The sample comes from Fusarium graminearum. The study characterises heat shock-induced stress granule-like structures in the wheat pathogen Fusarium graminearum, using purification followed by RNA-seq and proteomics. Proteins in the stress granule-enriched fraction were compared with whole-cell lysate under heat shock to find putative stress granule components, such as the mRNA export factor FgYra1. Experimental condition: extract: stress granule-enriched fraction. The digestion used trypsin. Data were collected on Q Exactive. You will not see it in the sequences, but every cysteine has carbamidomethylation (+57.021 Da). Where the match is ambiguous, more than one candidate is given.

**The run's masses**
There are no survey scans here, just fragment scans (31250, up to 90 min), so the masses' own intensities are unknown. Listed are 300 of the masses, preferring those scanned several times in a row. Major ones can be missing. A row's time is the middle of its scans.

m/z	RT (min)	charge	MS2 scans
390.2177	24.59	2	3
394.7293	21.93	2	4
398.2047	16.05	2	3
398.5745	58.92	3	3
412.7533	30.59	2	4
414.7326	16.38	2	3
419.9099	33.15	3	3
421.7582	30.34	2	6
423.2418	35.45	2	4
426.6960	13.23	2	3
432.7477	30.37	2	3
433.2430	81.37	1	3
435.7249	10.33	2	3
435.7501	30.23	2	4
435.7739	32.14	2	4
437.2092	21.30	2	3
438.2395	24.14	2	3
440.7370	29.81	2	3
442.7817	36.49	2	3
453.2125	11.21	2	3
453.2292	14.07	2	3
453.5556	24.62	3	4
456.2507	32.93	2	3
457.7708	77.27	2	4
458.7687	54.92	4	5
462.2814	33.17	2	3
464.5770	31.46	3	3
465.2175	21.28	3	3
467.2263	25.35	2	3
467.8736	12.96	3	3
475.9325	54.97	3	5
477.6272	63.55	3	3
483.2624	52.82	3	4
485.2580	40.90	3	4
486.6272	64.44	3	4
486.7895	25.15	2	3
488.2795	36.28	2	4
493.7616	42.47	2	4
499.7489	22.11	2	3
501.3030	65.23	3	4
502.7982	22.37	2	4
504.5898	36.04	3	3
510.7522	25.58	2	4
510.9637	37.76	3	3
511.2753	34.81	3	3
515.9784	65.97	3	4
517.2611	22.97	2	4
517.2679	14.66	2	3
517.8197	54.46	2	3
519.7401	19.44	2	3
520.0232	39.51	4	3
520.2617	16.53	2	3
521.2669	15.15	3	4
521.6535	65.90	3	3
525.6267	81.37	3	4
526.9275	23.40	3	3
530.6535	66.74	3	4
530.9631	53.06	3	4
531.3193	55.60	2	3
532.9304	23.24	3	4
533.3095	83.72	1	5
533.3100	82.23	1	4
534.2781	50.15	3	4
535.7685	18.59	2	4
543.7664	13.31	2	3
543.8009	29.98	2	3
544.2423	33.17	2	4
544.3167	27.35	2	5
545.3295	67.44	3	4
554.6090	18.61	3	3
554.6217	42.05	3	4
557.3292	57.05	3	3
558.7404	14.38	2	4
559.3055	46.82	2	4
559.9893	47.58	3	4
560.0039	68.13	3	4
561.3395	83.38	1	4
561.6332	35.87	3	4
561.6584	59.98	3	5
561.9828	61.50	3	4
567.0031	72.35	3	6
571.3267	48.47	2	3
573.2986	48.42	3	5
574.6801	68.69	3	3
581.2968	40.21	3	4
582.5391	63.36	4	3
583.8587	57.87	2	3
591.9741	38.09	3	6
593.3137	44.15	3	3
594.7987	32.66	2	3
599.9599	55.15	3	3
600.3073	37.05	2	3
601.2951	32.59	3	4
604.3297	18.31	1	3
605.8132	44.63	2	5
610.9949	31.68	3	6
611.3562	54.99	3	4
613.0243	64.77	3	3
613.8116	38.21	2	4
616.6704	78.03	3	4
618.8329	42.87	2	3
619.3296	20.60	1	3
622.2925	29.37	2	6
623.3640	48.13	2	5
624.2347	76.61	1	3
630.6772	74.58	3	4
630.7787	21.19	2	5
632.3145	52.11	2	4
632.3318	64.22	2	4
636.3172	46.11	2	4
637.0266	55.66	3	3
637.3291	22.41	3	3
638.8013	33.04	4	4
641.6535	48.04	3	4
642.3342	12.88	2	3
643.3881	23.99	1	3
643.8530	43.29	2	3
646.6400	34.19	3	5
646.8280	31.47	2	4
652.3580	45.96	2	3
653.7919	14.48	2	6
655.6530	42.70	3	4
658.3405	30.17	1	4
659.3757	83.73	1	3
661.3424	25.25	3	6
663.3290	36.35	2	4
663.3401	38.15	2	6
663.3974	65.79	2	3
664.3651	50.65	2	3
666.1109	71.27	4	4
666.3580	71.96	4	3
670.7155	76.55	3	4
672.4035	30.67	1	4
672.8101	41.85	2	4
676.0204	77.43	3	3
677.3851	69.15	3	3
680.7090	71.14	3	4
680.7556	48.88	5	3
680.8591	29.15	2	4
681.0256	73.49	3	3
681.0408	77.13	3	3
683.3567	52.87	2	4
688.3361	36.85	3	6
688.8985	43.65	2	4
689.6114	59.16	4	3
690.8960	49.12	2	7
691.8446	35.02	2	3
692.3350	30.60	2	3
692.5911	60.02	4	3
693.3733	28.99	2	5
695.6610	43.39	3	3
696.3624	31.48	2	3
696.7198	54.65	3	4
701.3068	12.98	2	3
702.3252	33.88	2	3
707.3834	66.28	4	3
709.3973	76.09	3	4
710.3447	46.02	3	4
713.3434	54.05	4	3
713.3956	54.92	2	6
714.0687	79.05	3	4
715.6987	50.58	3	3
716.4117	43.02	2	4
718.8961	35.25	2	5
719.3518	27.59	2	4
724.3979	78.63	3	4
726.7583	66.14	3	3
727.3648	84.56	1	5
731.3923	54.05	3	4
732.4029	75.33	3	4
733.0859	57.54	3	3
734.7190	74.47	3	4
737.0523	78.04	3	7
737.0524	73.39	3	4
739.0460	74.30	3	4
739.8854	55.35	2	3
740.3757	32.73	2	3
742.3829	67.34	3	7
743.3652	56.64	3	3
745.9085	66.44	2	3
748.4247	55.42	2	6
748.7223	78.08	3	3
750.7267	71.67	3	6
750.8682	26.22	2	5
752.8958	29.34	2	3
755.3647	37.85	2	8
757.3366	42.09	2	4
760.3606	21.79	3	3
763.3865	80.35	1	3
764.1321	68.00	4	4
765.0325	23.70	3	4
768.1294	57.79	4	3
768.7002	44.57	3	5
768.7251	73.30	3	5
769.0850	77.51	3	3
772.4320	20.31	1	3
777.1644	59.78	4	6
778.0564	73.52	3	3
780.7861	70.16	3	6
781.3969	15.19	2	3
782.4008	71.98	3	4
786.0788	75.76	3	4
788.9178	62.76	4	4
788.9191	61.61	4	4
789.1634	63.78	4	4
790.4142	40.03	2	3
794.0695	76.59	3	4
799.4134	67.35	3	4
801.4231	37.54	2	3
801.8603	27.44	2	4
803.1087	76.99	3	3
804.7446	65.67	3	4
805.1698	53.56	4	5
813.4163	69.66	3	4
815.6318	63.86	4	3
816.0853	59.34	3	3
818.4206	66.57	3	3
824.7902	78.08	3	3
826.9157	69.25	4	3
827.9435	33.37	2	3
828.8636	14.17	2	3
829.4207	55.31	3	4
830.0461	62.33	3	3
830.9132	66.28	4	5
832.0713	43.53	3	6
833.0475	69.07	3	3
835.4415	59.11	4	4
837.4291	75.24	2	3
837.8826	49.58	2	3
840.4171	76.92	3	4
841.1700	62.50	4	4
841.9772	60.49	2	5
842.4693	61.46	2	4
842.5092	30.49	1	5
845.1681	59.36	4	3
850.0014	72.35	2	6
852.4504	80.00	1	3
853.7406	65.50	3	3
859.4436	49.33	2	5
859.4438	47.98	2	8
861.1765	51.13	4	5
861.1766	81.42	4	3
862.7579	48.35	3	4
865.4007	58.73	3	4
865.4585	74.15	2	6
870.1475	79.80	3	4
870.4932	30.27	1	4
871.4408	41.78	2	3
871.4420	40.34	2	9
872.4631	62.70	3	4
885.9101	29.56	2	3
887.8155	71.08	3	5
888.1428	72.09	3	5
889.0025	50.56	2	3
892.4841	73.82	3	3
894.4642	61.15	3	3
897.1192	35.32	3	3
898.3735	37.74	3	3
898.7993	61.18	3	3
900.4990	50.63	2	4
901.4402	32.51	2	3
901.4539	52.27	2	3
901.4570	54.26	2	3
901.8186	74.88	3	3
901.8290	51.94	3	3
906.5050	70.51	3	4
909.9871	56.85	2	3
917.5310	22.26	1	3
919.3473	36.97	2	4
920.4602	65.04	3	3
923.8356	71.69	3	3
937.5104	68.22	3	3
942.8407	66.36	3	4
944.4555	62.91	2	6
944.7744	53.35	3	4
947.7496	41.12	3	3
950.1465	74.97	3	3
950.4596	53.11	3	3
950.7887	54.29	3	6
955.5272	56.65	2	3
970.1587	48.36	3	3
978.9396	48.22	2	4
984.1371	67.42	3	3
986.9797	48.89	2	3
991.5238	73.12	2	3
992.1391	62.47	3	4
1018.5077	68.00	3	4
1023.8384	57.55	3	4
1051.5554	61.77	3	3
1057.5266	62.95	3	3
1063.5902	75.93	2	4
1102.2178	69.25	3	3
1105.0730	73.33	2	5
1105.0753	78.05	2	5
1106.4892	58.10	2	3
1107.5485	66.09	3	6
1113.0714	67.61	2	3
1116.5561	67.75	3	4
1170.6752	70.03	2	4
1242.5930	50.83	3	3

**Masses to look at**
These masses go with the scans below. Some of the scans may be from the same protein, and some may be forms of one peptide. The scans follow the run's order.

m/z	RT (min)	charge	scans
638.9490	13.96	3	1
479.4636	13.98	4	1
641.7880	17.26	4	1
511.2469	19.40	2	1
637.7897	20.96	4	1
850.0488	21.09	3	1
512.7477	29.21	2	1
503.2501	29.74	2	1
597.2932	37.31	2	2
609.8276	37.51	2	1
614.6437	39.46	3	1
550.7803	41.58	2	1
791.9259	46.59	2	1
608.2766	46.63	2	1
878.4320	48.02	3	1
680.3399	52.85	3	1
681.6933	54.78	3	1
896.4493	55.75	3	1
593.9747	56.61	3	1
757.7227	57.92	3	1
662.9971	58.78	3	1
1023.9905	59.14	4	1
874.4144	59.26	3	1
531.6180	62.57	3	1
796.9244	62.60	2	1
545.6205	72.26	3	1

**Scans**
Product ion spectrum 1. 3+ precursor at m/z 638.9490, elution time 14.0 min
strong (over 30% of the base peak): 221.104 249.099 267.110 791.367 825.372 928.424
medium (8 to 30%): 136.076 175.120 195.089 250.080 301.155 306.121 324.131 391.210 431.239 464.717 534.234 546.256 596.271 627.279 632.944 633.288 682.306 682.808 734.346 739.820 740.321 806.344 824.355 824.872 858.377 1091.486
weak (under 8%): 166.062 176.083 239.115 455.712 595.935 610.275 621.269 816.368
Assigned peaks: imm(Y) at 136.08; y1 at 175.12; int(HG) at 195.09; a2 at 239.12; b2-H2O at 249.10; b2 at 267.11; b3-H2O at 306.12; b3 at 324.13; y3 at 431.24; y8-H2O++ at 455.71; y8++ at 464.72; b5-H2O at 534.23; y17+++ at 595.94; y17+++ isotope at 596.27; y11++ at 610.28; precursor-H2O+++ at 632.94; y13++ at 682.31; y13++ isotope at 682.81; y6 at 734.35; y14++ at 739.82; y14++ isotope at 740.32; y7 at 791.37; b9-H2O at 806.34; b9 at 824.36; y16++ at 824.87; y16++ isotope at 825.37; y8 at 928.42; y9 at 1091.49
Candidate peptides:
1. EHGIDGSGAYHGTSDQQR, 0.99
Source protein: Tubulin beta chain (FUG_LOCUS103793, G8XUQ1, Gibberella zeae)

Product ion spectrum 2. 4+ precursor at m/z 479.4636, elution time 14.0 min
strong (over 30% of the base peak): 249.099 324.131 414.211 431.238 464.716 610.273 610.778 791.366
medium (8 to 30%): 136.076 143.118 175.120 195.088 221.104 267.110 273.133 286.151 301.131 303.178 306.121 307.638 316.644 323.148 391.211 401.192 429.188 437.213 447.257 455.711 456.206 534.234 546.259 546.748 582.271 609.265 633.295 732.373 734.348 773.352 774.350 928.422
Same neutral mass as scan 1, in a different charge state and at about the same time. Recurring here: that scan's b3, y1, y3, y6, y7, y8, y8++ and y11++.
Assigned peaks: imm(Y) at 136.08; y1 at 175.12; int(HG) at 195.09; b2-H2O at 249.10; b2 at 267.11; int(YH-CO) at 273.13; y2-NH3 at 286.15; int(YH) at 301.13; y2 at 303.18; b3-H2O at 306.12; b3 at 324.13; y3-NH3 at 414.21; int(GAYH) at 429.19; y3 at 431.24; b4 at 437.21; y8-H2O++ at 455.71; y8-NH3++ at 456.21; y8++ at 464.72; b5-H2O at 534.23; y4 at 546.26; b6 at 609.27; y11++ at 610.27; y11++ isotope at 610.78; y5 at 633.30; y6 at 734.35; y7-H2O at 773.35; y7 at 791.37; y8 at 928.42
Candidate peptides:
1. EHGIDGSGAYHGTSDQQR, 0.99
Source protein: Tubulin beta chain (FUG_LOCUS103793, G8XUQ1, Gibberella zeae)

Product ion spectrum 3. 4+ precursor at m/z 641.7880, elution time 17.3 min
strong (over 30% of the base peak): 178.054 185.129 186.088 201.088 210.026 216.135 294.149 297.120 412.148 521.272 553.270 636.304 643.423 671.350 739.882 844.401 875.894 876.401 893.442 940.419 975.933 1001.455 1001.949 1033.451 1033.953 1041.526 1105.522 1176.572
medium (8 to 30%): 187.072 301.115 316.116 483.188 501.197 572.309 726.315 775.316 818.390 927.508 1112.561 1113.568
Assigned peaks: b2 at 185.13; y2 at 294.15; int(GQD) at 301.12; int(DAE) at 316.12; y4 at 521.27; y9++ at 553.27; y5-CH4SO at 572.31; y5 at 636.30; y14++ at 818.39; y15++ at 875.89; y15++ isotope at 876.40; y7 at 893.44; y16++ at 940.42; y17++ at 975.93; y18-CH4SO++ at 1001.46; y18-CH4SO++ isotope at 1001.95; y18++ at 1033.45; y18++ isotope at 1033.95; y9-CH4SO at 1041.53; y9 at 1105.52; y10-CH4SO at 1112.56; y10-CH4SO isotope at 1113.57
Candidate peptides:
1. IAEGQDAEDDESKAPDEKDQVM[Oxidation]K, 0.99
Source protein: GPN-loop GTPase 3 (FGRRES_15740, Q4IQT8, Gibberella zeae)

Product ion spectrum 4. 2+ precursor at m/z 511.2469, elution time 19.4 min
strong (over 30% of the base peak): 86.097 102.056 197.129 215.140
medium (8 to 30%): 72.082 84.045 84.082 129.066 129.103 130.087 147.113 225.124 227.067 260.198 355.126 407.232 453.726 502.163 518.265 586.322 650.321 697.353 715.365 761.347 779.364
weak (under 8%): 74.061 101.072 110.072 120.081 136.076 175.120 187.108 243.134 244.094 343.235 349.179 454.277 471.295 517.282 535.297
Assigned peaks: imm(E-H2O) at 84.05; imm(K-NH3) at 84.08; imm(L/I) at 86.10; imm(Q) at 101.07; a1 at 102.06; y1-H2O at 129.10; y1-NH3 at 130.09; y1 at 147.11; a2 at 215.14; b2-H2O at 225.12; b2 at 243.13; int(DQ) at 244.09; y2 at 260.20; y3-CH4SO at 343.24; y3 at 407.23; y4-CH4SO at 471.30; y4-H2O at 517.28; y4-NH3 at 518.27; y4 at 535.30; y5-CH4SO at 586.32; y5 at 650.32; y6-CH4SO at 715.37; y6-H2O at 761.35; y6 at 779.36
Candidate peptides:
1. EIEDQM[Oxidation]LK, 0.99
Source protein: Tubulin beta chain (FUG_LOCUS103793, G8XUQ1, Gibberella zeae)

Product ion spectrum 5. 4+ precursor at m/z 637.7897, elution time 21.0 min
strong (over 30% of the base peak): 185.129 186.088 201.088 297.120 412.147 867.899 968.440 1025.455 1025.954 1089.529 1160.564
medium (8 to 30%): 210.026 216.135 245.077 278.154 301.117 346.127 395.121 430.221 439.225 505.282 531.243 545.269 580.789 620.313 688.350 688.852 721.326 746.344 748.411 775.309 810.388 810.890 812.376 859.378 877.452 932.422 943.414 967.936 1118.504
Against scan 3, the neutral mass is about 15.99 Da lighter. The peaks in common include scan 3's b2. Shifted by that mass: scan 3's y2 to 278.15, y4 to 505.28, y5 to 620.31, y7 to 877.45, y9 to 1089.53.
Assigned peaks: b2 at 185.13; int(GQ) at 186.09; int(AE) at 201.09; int(SK) at 216.14; int(ED) at 245.08; y2 at 278.15; int(GQD) at 301.12; y11+++ at 430.22; y7++ at 439.23; y4 at 505.28; y9++ at 545.27; y10++ at 580.79; y5 at 620.31; y12++ at 688.35; y12++ isotope at 688.85; y6 at 748.41; y14++ at 810.39; y14++ isotope at 810.89; y15-NH3++ at 859.38; y15++ at 867.90; y7 at 877.45; y16++ at 932.42; y17++ at 967.94; y17++ isotope at 968.44; y18++ at 1025.46; y18++ isotope at 1025.95; y9 at 1089.53; y10 at 1160.56
Candidate peptides:
1. IAEGQDAEDDESKAPDEKDQVMK, 0.99
Source protein: GPN-loop GTPase 3 (FGRRES_15740, Q4IQT8, Gibberella zeae)

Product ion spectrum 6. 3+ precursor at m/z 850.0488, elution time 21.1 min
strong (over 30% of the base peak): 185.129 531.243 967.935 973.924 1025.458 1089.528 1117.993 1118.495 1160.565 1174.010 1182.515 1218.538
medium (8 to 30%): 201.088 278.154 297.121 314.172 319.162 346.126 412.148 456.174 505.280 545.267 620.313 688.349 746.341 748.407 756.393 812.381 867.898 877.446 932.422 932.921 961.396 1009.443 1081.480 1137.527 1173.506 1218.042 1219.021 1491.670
The same neutral mass as scan 5, at another charge and at about the same time. The peaks in common include scan 5's y9, y9++, y10, y12++, y15++, y16++, y17++ and y18++.
Assigned peaks: b2 at 185.13; int(AE) at 201.09; y2 at 278.15; b3 at 314.17; y4 at 505.28; y9++ at 545.27; y5 at 620.31; y12++ at 688.35; y6 at 748.41; y15++ at 867.90; y7 at 877.45; y16++ at 932.42; y16++ isotope at 932.92; y17++ at 967.94; y18++ at 1025.46; y9 at 1089.53; y20++ at 1117.99; y20++ isotope at 1118.50; y10 at 1160.57; y21-H2O++ at 1173.51; y21-NH3++ at 1174.01; y21++ at 1182.52; y22++ at 1218.04; y22++ isotope at 1218.54
Candidate peptides:
1. IAEGQDAEDDESKAPDEKDQVMK, 0.99
Source protein: GPN-loop GTPase 3 (FGRRES_15740, Q4IQT8, Gibberella zeae)

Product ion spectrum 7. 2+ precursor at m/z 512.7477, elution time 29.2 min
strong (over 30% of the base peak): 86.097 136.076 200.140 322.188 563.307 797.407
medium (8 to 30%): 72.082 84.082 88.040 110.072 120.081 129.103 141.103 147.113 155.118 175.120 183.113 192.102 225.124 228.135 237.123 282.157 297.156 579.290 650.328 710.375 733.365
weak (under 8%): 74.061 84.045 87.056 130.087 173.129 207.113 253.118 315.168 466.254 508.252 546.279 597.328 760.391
Assigned peaks: imm(L/I) at 86.10; a1 at 87.06; imm(D) at 88.04; imm(F) at 120.08; y1 at 175.12; a2 at 200.14; b2 at 228.14; y2 at 322.19; y4 at 508.25; y5 at 579.29; y6 at 650.33; y7-CH4SO at 733.37
Candidate peptides:
1. NIM[Oxidation]AAADFR, 0.99
Source protein: Tubulin beta chain (FUG_LOCUS103793, G8XUQ1, Gibberella zeae)

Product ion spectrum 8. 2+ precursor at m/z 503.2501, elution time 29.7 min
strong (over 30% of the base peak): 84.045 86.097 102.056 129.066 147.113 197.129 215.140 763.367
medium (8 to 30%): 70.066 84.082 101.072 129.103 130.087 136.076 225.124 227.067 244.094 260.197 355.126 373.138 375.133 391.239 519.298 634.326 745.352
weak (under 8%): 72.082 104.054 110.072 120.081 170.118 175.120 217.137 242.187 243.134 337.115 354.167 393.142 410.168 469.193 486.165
Against scan 4, this peptide measures about 15.99 Da lighter. The peaks in common include scan 4's b2, y1 and y2. Moved by the same mass: scan 4's y3 to 391.24, y4 to 519.30, y5 to 634.33, y6 to 763.37.
Assigned peaks: imm(E-H2O) at 84.05; imm(K-NH3) at 84.08; imm(L/I) at 86.10; imm(Q) at 101.07; a1 at 102.06; imm(M) at 104.05; y1-H2O at 129.10; y1-NH3 at 130.09; y1 at 147.11; a2 at 215.14; b2-H2O at 225.12; y2-H2O at 242.19; b2 at 243.13; int(DQ) at 244.09; y2 at 260.20; b3-H2O at 354.17; int(EDQ-H2O) at 355.13; int(EDQ) at 373.14; int(DQM) at 375.13; y3 at 391.24; b4-H2O at 469.19; y4 at 519.30; y5 at 634.33; y6-H2O at 745.35; y6 at 763.37
Candidate peptides:
1. EIEDQMLK, 0.99
Source protein: Tubulin beta chain (FUG_LOCUS103793, G8XUQ1, Gibberella zeae)

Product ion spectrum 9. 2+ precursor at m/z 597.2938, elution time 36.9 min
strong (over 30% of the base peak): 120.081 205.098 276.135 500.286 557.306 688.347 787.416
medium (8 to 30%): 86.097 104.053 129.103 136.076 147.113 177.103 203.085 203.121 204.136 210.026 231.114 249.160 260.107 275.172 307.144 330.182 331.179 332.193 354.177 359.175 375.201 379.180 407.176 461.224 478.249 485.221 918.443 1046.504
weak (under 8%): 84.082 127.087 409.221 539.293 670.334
Assigned peaks: imm(K-NH3) at 84.08; imm(M) at 104.05; imm(F) at 120.08; y1-H2O at 129.10; y1 at 147.11; a2 at 177.10; int(AM) at 203.09; y2 at 204.14; b2 at 205.10; int(GAM) at 260.11; y3 at 275.17; b3 at 276.14; y4 at 332.19; int(PAGAG) at 354.18; int(GAMV) at 359.18; a4 at 379.18; b4 at 407.18; y6 at 500.29; y7 at 557.31; y8 at 688.35; y9 at 787.42
Candidate peptides:
1. FGAMVMGPAGAGK, 0.99
Source protein: GPN-loop GTPase 3 (FGRRES_15740, Q4IQT8, Gibberella zeae)

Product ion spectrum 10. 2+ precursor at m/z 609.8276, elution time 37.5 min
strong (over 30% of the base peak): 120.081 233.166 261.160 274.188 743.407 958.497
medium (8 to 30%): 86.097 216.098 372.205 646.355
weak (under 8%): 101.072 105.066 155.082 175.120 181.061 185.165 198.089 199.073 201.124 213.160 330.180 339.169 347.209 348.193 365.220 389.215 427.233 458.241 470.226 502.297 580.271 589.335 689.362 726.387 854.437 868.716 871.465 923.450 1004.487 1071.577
Assigned peaks: imm(L/I) at 86.10; imm(Q) at 101.07; imm(F) at 120.08; int(PG) at 155.08; y1 at 175.12; int(SQ-H2O) at 198.09; int(LS) at 201.12; int(SQ) at 216.10; a2 at 233.17; b2 at 261.16; y2 at 274.19; b3-H2O at 330.18; b3 at 348.19; y7++ at 372.21; y3 at 389.22; y8-H2O++ at 427.23; b4-H2O at 458.24; int(PGSLD) at 470.23; y4 at 502.30; y5 at 589.34; y6 at 646.36; y7-NH3 at 726.39; y7 at 743.41; y8-NH3 at 854.44; y8 at 871.47; y9 at 958.50; y10 at 1071.58
Candidate peptides:
1. FLSQPGSLDVR, 0.99
Source protein: GPN-loop GTPase 3 (FGRRES_15740, Q4IQT8, Gibberella zeae)

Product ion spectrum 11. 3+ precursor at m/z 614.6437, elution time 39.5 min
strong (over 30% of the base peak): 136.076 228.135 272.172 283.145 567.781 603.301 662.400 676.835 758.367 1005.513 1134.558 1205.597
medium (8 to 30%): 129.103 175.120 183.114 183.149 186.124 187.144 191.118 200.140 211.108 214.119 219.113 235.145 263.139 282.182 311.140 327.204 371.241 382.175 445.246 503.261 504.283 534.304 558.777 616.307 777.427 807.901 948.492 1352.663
Assigned peaks: imm(Y) at 136.08; y1 at 175.12; y3++ at 186.12; int(FA-CO) at 191.12; a2 at 200.14; b2-NH3 at 211.11; int(NV) at 214.12; int(FA) at 219.11; b2 at 228.14; int(VY-CO) at 235.15; int(VY) at 263.14; y2 at 272.17; int(YF-CO) at 283.15; int(YF) at 311.14; b3 at 327.20; y3 at 371.24; int(YFA) at 382.18; y9++ at 503.26; y4 at 534.30; y10-H2O++ at 558.78; y10++ at 567.78; y11++ at 603.30; y5 at 662.40; y12++ at 676.84; y13++ at 758.37; y6 at 777.43; y14++ at 807.90; y8 at 948.49; y9 at 1005.51; y10 at 1134.56; y11 at 1205.60; y12 at 1352.66
Candidate peptides:
1. INVYFAEGGNDKYVPR, 0.99
Source protein: Tubulin beta chain (FUG_LOCUS103793, G8XUQ1, Gibberella zeae)

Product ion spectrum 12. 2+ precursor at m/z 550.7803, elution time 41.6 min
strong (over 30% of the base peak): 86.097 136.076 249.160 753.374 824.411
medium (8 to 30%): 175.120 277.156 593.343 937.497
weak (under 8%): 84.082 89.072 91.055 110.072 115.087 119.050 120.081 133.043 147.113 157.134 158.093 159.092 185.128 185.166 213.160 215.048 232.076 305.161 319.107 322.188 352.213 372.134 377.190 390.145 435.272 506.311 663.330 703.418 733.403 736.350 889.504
Assigned peaks: imm(L/I) at 86.10; imm(F) at 120.08; imm(C(cam)) at 133.04; imm(Y) at 136.08; int(LA-CO) at 157.13; y1-NH3 at 158.09; y1 at 175.12; int(LA) at 185.13; int(AC) at 232.08; a2 at 249.16; b2 at 277.16; y2-NH3 at 305.16; int(ACS) at 319.11; y2 at 322.19; y6++ at 377.19; int(ACSA) at 390.15; y3 at 435.27; y4 at 506.31; y5 at 593.34; y6-NH3 at 736.35; y6 at 753.37; y7 at 824.41; y8 at 937.50
Candidate peptides:
1. YLACSAIFR, 0.99
Source protein: Tubulin beta chain (FUG_LOCUS103793, G8XUQ1, Gibberella zeae)

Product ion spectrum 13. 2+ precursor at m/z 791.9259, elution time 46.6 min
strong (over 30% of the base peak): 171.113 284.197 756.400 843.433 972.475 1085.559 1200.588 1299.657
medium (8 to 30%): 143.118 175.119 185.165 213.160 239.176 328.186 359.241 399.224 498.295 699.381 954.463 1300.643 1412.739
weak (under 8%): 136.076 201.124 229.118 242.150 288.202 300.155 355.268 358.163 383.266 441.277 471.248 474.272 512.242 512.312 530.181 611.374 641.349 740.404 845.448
Assigned peaks: a2 at 143.12; b2 at 171.11; y1 at 175.12; int(VL-CO) at 185.17; int(DL-CO) at 201.12; int(VL) at 213.16; int(DL) at 229.12; b3 at 284.20; y2 at 288.20; int(DAI) at 300.16; int(LVD) at 328.19; a4 at 355.27; int(DLE) at 358.16; y3 at 359.24; b4 at 383.27; y4 at 474.27; b5 at 498.30; b6 at 611.37; y6 at 699.38; y7 at 756.40; y8 at 843.43; y9-H2O at 954.46; y9 at 972.48; y10 at 1085.56; y11 at 1200.59; y12 at 1299.66; y13 at 1412.74
Candidate peptides:
1. AVLVDLESGPQDAIR, 0.99
Source protein: Tubulin beta chain (FUG_LOCUS103793, G8XUQ1, Gibberella zeae)

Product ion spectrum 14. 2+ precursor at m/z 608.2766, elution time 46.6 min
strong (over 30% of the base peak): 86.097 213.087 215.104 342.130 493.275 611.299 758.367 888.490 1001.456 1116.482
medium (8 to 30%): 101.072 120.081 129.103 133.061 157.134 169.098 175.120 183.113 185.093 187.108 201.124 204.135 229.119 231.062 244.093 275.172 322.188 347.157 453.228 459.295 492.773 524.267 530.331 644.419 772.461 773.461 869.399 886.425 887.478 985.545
Assigned peaks: imm(Q) at 101.07; imm(F) at 120.08; y1 at 175.12; a2 at 187.11; b2 at 215.10; y2 at 322.19; y3 at 453.23; y4 at 524.27; y5 at 611.30; y6 at 758.37; y7-NH3 at 869.40; y7 at 886.43; y8 at 1001.46; y9 at 1116.48
Candidate peptides:
1. VDDQFSAMFR, 0.99
Source protein: Tubulin beta chain (FUG_LOCUS103793, G8XUQ1, Gibberella zeae)
Another precursor seems to contribute: IDPDEIAALAGK (2+), giving y2 at 204.14; b2 at 229.12; y3 at 275.17; y5 at 459.30; y6 at 530.33; y8 at 772.46

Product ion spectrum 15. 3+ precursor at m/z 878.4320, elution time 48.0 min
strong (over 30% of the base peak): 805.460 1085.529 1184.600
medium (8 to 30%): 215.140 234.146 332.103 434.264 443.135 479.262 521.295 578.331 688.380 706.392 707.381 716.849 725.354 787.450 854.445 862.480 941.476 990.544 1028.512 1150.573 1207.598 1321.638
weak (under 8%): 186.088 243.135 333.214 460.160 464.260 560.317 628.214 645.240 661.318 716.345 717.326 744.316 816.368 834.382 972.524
Assigned peaks: int(GQ) at 186.09; a2 at 215.14; y2 at 234.15; b2 at 243.14; int(CGN) at 332.10; y3 at 333.21; y4 at 434.26; int(QCGN) at 460.16; b4 at 479.26; y5 at 521.30; b5-H2O at 560.32; b5 at 578.33; b12++ at 661.32; b6-H2O at 688.38; b6 at 706.39; y6 at 707.38; b13-H2O++ at 716.35; b13-H2O++ isotope at 716.85; b13++ at 725.35; b7-H2O at 787.45; b7 at 805.46; y7 at 854.45; b8 at 862.48; y8 at 941.48; b9-H2O at 972.52; b9 at 990.54; y9 at 1028.51; y10 at 1085.53; b10 at 1150.57; y11 at 1184.60; b11 at 1207.60; b12 at 1321.64
Candidate peptides:
1. EIVHVQVGQCGNQVGSSFWSTVSK, 0.99
Source protein: Tubulin beta chain (FUG_LOCUS103793, G8XUQ1, Gibberella zeae)

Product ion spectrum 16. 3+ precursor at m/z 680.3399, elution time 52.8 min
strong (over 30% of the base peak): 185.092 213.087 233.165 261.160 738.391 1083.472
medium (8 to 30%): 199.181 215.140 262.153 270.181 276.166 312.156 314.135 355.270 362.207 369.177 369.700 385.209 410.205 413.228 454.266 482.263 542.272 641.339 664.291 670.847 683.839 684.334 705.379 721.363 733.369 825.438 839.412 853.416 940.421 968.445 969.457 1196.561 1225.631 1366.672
Assigned peaks: int(PD-CO) at 185.09; int(PD) at 213.09; int(LT) at 215.14; a2 at 233.17; b2 at 261.16; int(VGL) at 270.18; y2 at 276.17; int(PDV) at 312.16; int(TPD) at 314.14; b3 at 362.21; int(PDVG) at 369.18; y6++ at 369.70; int(DVGL) at 385.21; y3 at 413.23; int(PDVGL) at 482.26; y4 at 542.27; y5 at 641.34; y12++ at 683.84; y12++ isotope at 684.33; y6-NH3 at 721.36; y13++ at 733.37; y6 at 738.39; y15++ at 839.41; y7 at 853.42; y8 at 968.45; y8 isotope at 969.46; y9 at 1083.47; y10 at 1196.56; y12 at 1366.67
Candidate peptides:
1. FLTPDVGLLDDDPVEHTR, 0.99
Source protein: GPN-loop GTPase 3 (FGRRES_15740, Q4IQT8, Gibberella zeae)

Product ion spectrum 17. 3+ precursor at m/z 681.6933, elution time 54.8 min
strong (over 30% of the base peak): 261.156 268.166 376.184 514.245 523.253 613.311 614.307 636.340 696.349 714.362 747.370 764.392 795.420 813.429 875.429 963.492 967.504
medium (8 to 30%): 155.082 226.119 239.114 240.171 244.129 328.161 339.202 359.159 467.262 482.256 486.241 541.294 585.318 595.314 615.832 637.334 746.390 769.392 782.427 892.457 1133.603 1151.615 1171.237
Assigned peaks: int(PG) at 155.08; y2-NH3 at 244.13; y2 at 261.16; int(PGL) at 268.17; int(AQQ) at 328.16; int(PGLA) at 339.20; y3-NH3 at 359.16; y3 at 376.18; int(PGLAQ) at 467.26; y8++ at 482.26; b4 at 514.25; y4 at 523.25; a5 at 585.32; b5 at 613.31; y11++ at 615.83; y5 at 636.34; b6-H2O at 696.35; b6 at 714.36; y6-H2O at 746.39; y6-NH3 at 747.37; y6 at 764.39; b7-H2O at 795.42; b7 at 813.43; y7-NH3 at 875.43; y7 at 892.46; y8 at 963.49; b9 at 967.50; y10 at 1133.60; b11 at 1151.62
Candidate peptides:
1. TFQHVTVPGLAQQIFDNK, 0.99
Source protein: Tubulin beta chain (FUG_LOCUS103793, G8XUQ1, Gibberella zeae)

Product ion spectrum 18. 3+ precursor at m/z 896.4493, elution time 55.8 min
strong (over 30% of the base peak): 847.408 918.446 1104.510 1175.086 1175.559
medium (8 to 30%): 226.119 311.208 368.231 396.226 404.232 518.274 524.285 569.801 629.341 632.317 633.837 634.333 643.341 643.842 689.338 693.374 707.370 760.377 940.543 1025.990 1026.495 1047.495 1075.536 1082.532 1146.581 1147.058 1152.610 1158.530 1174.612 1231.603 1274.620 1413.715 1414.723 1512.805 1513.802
Assigned peaks: b3 at 226.12; a5 at 368.23; b5 at 396.23; y3 at 404.23; y4 at 518.27; b6 at 524.29; y5 at 632.32; b12++ at 633.84; b12++ isotope at 634.33; y6 at 689.34; b13++ at 707.37; y7 at 760.38; y8 at 847.41; y9 at 918.45; b9 at 940.54; y19++ at 1025.99; y19++ isotope at 1026.50; y10 at 1047.50; y20++ at 1082.53; y11 at 1104.51; y21++ at 1146.58; b11 at 1152.61; y12-NH3 at 1158.53; y22++ at 1175.09; y12 at 1175.56; y23++ at 1231.60; y13 at 1274.62; b13 at 1413.72; b13 isotope at 1414.72; b14 at 1512.81; b14 isotope at 1513.80
Candidate peptides:
1. AGPLGQLFRPDNFVAGEASAGNNWAK, 0.99
Source protein: Tubulin beta chain (FUG_LOCUS103793, G8XUQ1, Gibberella zeae)

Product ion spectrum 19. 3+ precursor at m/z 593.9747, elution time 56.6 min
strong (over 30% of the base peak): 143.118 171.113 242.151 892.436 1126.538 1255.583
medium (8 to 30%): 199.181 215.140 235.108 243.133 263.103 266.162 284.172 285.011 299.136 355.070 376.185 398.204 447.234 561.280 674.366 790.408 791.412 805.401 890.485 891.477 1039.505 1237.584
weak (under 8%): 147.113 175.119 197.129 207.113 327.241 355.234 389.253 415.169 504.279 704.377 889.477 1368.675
Assigned peaks: a2 at 143.12; y1 at 147.11; b2 at 171.11; int(SF-CO) at 207.11; int(IE-CO) at 215.14; int(SF) at 235.11; b3 at 242.15; int(IE) at 243.13; y2-H2O at 266.16; y2 at 284.17; int(AGLI) at 355.23; y3 at 447.23; y4 at 561.28; y5 at 674.37; y6 at 805.40; y7 at 892.44; y8 at 1039.51; y9 at 1126.54; y10-H2O at 1237.58; y10 at 1255.58; y11 at 1368.68
Candidate peptides:
1. AVAGLIESFSMINYHK, 0.99
Source protein: GPN-loop GTPase 3 (FGRRES_15740, Q4IQT8, Gibberella zeae)

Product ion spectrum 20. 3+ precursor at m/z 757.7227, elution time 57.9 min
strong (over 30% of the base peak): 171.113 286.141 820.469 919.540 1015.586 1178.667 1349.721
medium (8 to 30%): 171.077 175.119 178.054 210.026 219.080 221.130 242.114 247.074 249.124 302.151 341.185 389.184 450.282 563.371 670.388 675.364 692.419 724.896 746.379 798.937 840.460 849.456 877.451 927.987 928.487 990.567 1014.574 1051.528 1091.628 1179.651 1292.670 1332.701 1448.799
Assigned peaks: b2 at 171.11; y1 at 175.12; int(MS) at 219.08; int(TF-CO) at 221.13; int(DM) at 247.07; int(TF) at 249.12; b3 at 286.14; y3 at 450.28; y4 at 563.37; y12++ at 675.36; y5 at 692.42; y13++ at 724.90; y6 at 820.47; y7 at 919.54; y17++ at 927.99; y17++ isotope at 928.49; y8 at 990.57; y9 at 1091.63; y10 at 1178.67; y12-NH3 at 1332.70; y12 at 1349.72; y13 at 1448.80
Candidate peptides:
1. GLDMSATFVGNSTAVQEIFKR, 0.99
Source protein: Tubulin beta chain (FUG_LOCUS103793, G8XUQ1, Gibberella zeae)

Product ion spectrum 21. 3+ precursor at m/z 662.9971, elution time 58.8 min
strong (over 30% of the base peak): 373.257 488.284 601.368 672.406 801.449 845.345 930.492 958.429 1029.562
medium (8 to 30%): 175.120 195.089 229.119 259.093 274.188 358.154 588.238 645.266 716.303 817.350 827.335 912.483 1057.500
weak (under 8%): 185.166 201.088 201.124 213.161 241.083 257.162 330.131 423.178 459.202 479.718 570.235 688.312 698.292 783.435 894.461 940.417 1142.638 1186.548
Assigned peaks: y1 at 175.12; int(LV-CO) at 185.17; b2 at 195.09; int(AE) at 201.09; int(VE-CO) at 201.12; int(LV) at 213.16; int(VE) at 229.12; int(EE-H2O) at 241.08; y2-NH3 at 257.16; int(EE) at 259.09; y2 at 274.19; int(EEA) at 330.13; b3 at 358.15; y3 at 373.26; b8++ at 423.18; b4 at 459.20; b9++ at 479.72; y4 at 488.28; b5-H2O at 570.24; b5 at 588.24; y5 at 601.37; b6 at 645.27; y6 at 672.41; a7 at 688.31; b7-H2O at 698.29; b7 at 716.30; y7-H2O at 783.44; y7 at 801.45; a8 at 817.35; b8-H2O at 827.34; b8 at 845.35; y8-H2O at 912.48; y8 at 930.49; b9-H2O at 940.42; b9 at 958.43; y9 at 1029.56; b10 at 1057.50; y10 at 1142.64; b11 at 1186.55
Candidate peptides:
1. GHYTEGAELVEEAIDVVR, 0.99
Source protein: Tubulin beta chain (FUG_LOCUS103793, G8XUQ1, Gibberella zeae)

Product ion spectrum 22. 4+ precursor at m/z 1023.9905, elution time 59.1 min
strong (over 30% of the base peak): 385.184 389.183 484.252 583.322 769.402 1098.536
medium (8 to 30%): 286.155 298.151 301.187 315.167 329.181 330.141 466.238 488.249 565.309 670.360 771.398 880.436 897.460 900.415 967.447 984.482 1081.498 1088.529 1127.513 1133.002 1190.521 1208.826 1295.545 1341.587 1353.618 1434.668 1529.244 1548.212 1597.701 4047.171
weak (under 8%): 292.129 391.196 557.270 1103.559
Assigned peaks: none
Candidate peptides: not identified

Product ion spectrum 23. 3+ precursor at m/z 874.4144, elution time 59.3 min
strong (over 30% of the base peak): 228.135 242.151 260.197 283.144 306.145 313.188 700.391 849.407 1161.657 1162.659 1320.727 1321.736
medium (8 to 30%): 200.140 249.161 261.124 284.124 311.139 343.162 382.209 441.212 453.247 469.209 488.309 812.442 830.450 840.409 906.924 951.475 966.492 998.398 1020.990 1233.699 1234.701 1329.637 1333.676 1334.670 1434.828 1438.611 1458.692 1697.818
Assigned peaks: y2 at 260.20; int(DPA) at 284.12; b3 at 306.15; int(NLD) at 343.16; a4 at 441.21; b4 at 469.21; y4 at 488.31; y6 at 700.39; y15-H2O++ at 840.41; y15++ at 849.41; y16++ at 906.92; y8 at 966.49; y11 at 1329.64; y12 at 1458.69; y15 at 1697.82
Candidate peptides:
1. SAFYINLDPAAESFEHEPDLDIK, 0.90
Source protein: GPN-loop GTPase 3 (FGRRES_15740, Q4IQT8, Gibberella zeae)

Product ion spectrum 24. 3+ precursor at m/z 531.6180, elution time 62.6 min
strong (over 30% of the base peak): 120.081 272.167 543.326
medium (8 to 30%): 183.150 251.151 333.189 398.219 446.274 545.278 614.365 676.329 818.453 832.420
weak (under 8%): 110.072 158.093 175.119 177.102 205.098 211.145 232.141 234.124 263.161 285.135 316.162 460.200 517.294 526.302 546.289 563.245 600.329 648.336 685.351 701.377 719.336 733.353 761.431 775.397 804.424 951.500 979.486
Assigned peaks: imm(H) at 110.07; imm(F) at 120.08; y1-NH3 at 158.09; y1 at 175.12; int(GF-CO) at 177.10; int(PL-CO) at 183.15; int(GF) at 205.10; int(PL) at 211.15; y2 at 232.14; b2 at 251.15; y5-H2O++ at 263.16; y5++ at 272.17; int(HF) at 285.14; y3-NH3 at 316.16; y3 at 333.19; b3 at 398.22; y4 at 446.27; y5-NH3 at 526.30; y5 at 543.33; int(HFFM) at 563.25; y6 at 614.37; a5 at 648.34; b5 at 676.33; y7 at 761.43; b6 at 775.40; a7 at 804.42; y8 at 818.45; b7 at 832.42; a8 at 951.50; b8 at 979.49
Candidate peptides:
1. LHFFMVGFAPLTGR, 0.99
Source protein: Tubulin beta chain (FUG_LOCUS103793, G8XUQ1, Gibberella zeae)

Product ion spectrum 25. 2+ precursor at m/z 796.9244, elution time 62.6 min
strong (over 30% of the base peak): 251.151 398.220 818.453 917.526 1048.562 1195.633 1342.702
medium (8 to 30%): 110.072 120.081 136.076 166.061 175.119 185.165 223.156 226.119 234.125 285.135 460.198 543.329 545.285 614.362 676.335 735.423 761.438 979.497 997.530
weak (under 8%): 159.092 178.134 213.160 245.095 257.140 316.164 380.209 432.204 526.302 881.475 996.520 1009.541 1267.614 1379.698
The same neutral mass as scan 24, at another charge and at about the same time. The peaks in common include scan 24's b3, b5, b8, y1, y5, y6, y7 and y8.
Assigned peaks: imm(H) at 110.07; imm(F) at 120.08; y1 at 175.12; a2 at 223.16; b2 at 251.15; int(HF-CO) at 257.14; int(HF) at 285.14; y3-NH3 at 316.16; b3-H2O at 380.21; b3 at 398.22; int(HFF) at 432.20; y5-NH3 at 526.30; y5 at 543.33; b4 at 545.29; y6 at 614.36; b5 at 676.34; y7 at 761.44; y8 at 818.45; y9 at 917.53; b8 at 979.50; y10 at 1048.56; y11 at 1195.63; y12 at 1342.70
Candidate peptides:
1. LHFFMVGFAPLTGR, 0.99
Source protein: Tubulin beta chain (FUG_LOCUS103793, G8XUQ1, Gibberella zeae)

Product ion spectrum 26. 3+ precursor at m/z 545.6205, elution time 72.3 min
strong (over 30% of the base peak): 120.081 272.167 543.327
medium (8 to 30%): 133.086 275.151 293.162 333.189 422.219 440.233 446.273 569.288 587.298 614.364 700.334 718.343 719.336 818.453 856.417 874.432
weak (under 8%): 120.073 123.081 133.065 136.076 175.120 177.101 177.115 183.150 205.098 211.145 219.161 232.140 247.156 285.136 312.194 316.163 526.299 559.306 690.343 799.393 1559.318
Relative to scan 25, the neutral mass is about 42.01 Da heavier. The peaks in common include scan 25's y1, y5, y6 and y8. Shifted by that mass: that scan's b2 to 293.16, b3 to 440.23, b4 to 587.30, b5 to 718.34.
Assigned peaks: imm(F) at 120.08; y1 at 175.12; int(GF-CO) at 177.10; int(PL-CO) at 183.15; int(GF) at 205.10; int(PL) at 211.15; y2 at 232.14; y5++ at 272.17; b2-H2O at 275.15; int(HF) at 285.14; b2 at 293.16; int(PLT) at 312.19; y3-NH3 at 316.16; y3 at 333.19; b3-H2O at 422.22; b3 at 440.23; y4 at 446.27; y5-NH3 at 526.30; y5 at 543.33; a4 at 559.31; b4-H2O at 569.29; b4 at 587.30; y6 at 614.36; a5 at 690.34; b5-H2O at 700.33; b5 at 718.34; b6-H2O at 799.39; y8 at 818.45; b7-H2O at 856.42; b7 at 874.43
Candidate peptides:
1. [Acetyl]-LHFFMVGFAPLTGR, 0.90
Source protein: Tubulin beta chain (FUG_LOCUS103793, G8XUQ1, Gibberella zeae)

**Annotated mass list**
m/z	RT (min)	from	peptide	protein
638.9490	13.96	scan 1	EHGIDGSGAYHGTSDQQR	Tubulin beta chain (G8XUQ1)
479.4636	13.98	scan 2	EHGIDGSGAYHGTSDQQR	Tubulin beta chain (G8XUQ1)
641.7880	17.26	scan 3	IAEGQDAEDDESKAPDEKDQVM[Oxidation]K	FGRRES_15740
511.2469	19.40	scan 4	EIEDQM[Oxidation]LK	Tubulin beta chain (G8XUQ1)
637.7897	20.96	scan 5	IAEGQDAEDDESKAPDEKDQVMK	FGRRES_15740
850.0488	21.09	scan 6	IAEGQDAEDDESKAPDEKDQVMK	FGRRES_15740
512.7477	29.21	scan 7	NIM[Oxidation]AAADFR	Tubulin beta chain (G8XUQ1)
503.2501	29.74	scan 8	EIEDQMLK	Tubulin beta chain (G8XUQ1)
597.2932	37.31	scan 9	FGAMVMGPAGAGK	FGRRES_15740
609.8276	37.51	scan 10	FLSQPGSLDVR	FGRRES_15740
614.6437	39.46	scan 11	INVYFAEGGNDKYVPR	Tubulin beta chain (G8XUQ1)
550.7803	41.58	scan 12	YLACSAIFR	Tubulin beta chain (G8XUQ1)
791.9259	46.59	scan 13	AVLVDLESGPQDAIR	Tubulin beta chain (G8XUQ1)
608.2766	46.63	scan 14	VDDQFSAMFR	Tubulin beta chain (G8XUQ1)
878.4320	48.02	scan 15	EIVHVQVGQCGNQVGSSFWSTVSK	Tubulin beta chain (G8XUQ1)
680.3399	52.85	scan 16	FLTPDVGLLDDDPVEHTR	FGRRES_15740
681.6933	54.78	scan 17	TFQHVTVPGLAQQIFDNK	Tubulin beta chain (G8XUQ1)
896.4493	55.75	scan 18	AGPLGQLFRPDNFVAGEASAGNNWAK	Tubulin beta chain (G8XUQ1)
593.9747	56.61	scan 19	AVAGLIESFSMINYHK	FGRRES_15740
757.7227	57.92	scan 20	GLDMSATFVGNSTAVQEIFKR	Tubulin beta chain (G8XUQ1)
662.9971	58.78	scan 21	GHYTEGAELVEEAIDVVR	Tubulin beta chain (G8XUQ1)
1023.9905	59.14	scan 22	unlabelled	-
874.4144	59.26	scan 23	SAFYINLDPAAESFEHEPDLDIK	FGRRES_15740
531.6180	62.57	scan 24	LHFFMVGFAPLTGR	Tubulin beta chain (G8XUQ1)
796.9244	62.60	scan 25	LHFFMVGFAPLTGR	Tubulin beta chain (G8XUQ1)
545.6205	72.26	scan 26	[Acetyl]-LHFFMVGFAPLTGR	Tubulin beta chain (G8XUQ1)

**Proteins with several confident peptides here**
- Scans 1, 2, 4, 7, 8, 11, 12, 13, 14, 15, 17, 18, 20, 21, 24, 25 and 26: 13 peptides of Tubulin beta chain (FUG_LOCUS103793, G8XUQ1, Gibberella zeae). These scans cover residues 3-44, 47-121, 263-276, 280-306, 310-318, 325-332 and 360-390 of its 447 residues.
- Scans 3, 5, 6, 9, 10, 16, 19 and 23: 6 peptides of GPN-loop GTPase 3 (FGRRES_15740, Q4IQT8, Gibberella zeae). These scans cover residues 4-16, 33-55, 125-135, 193-210, 212-234 and 244-259 of its 301 residues.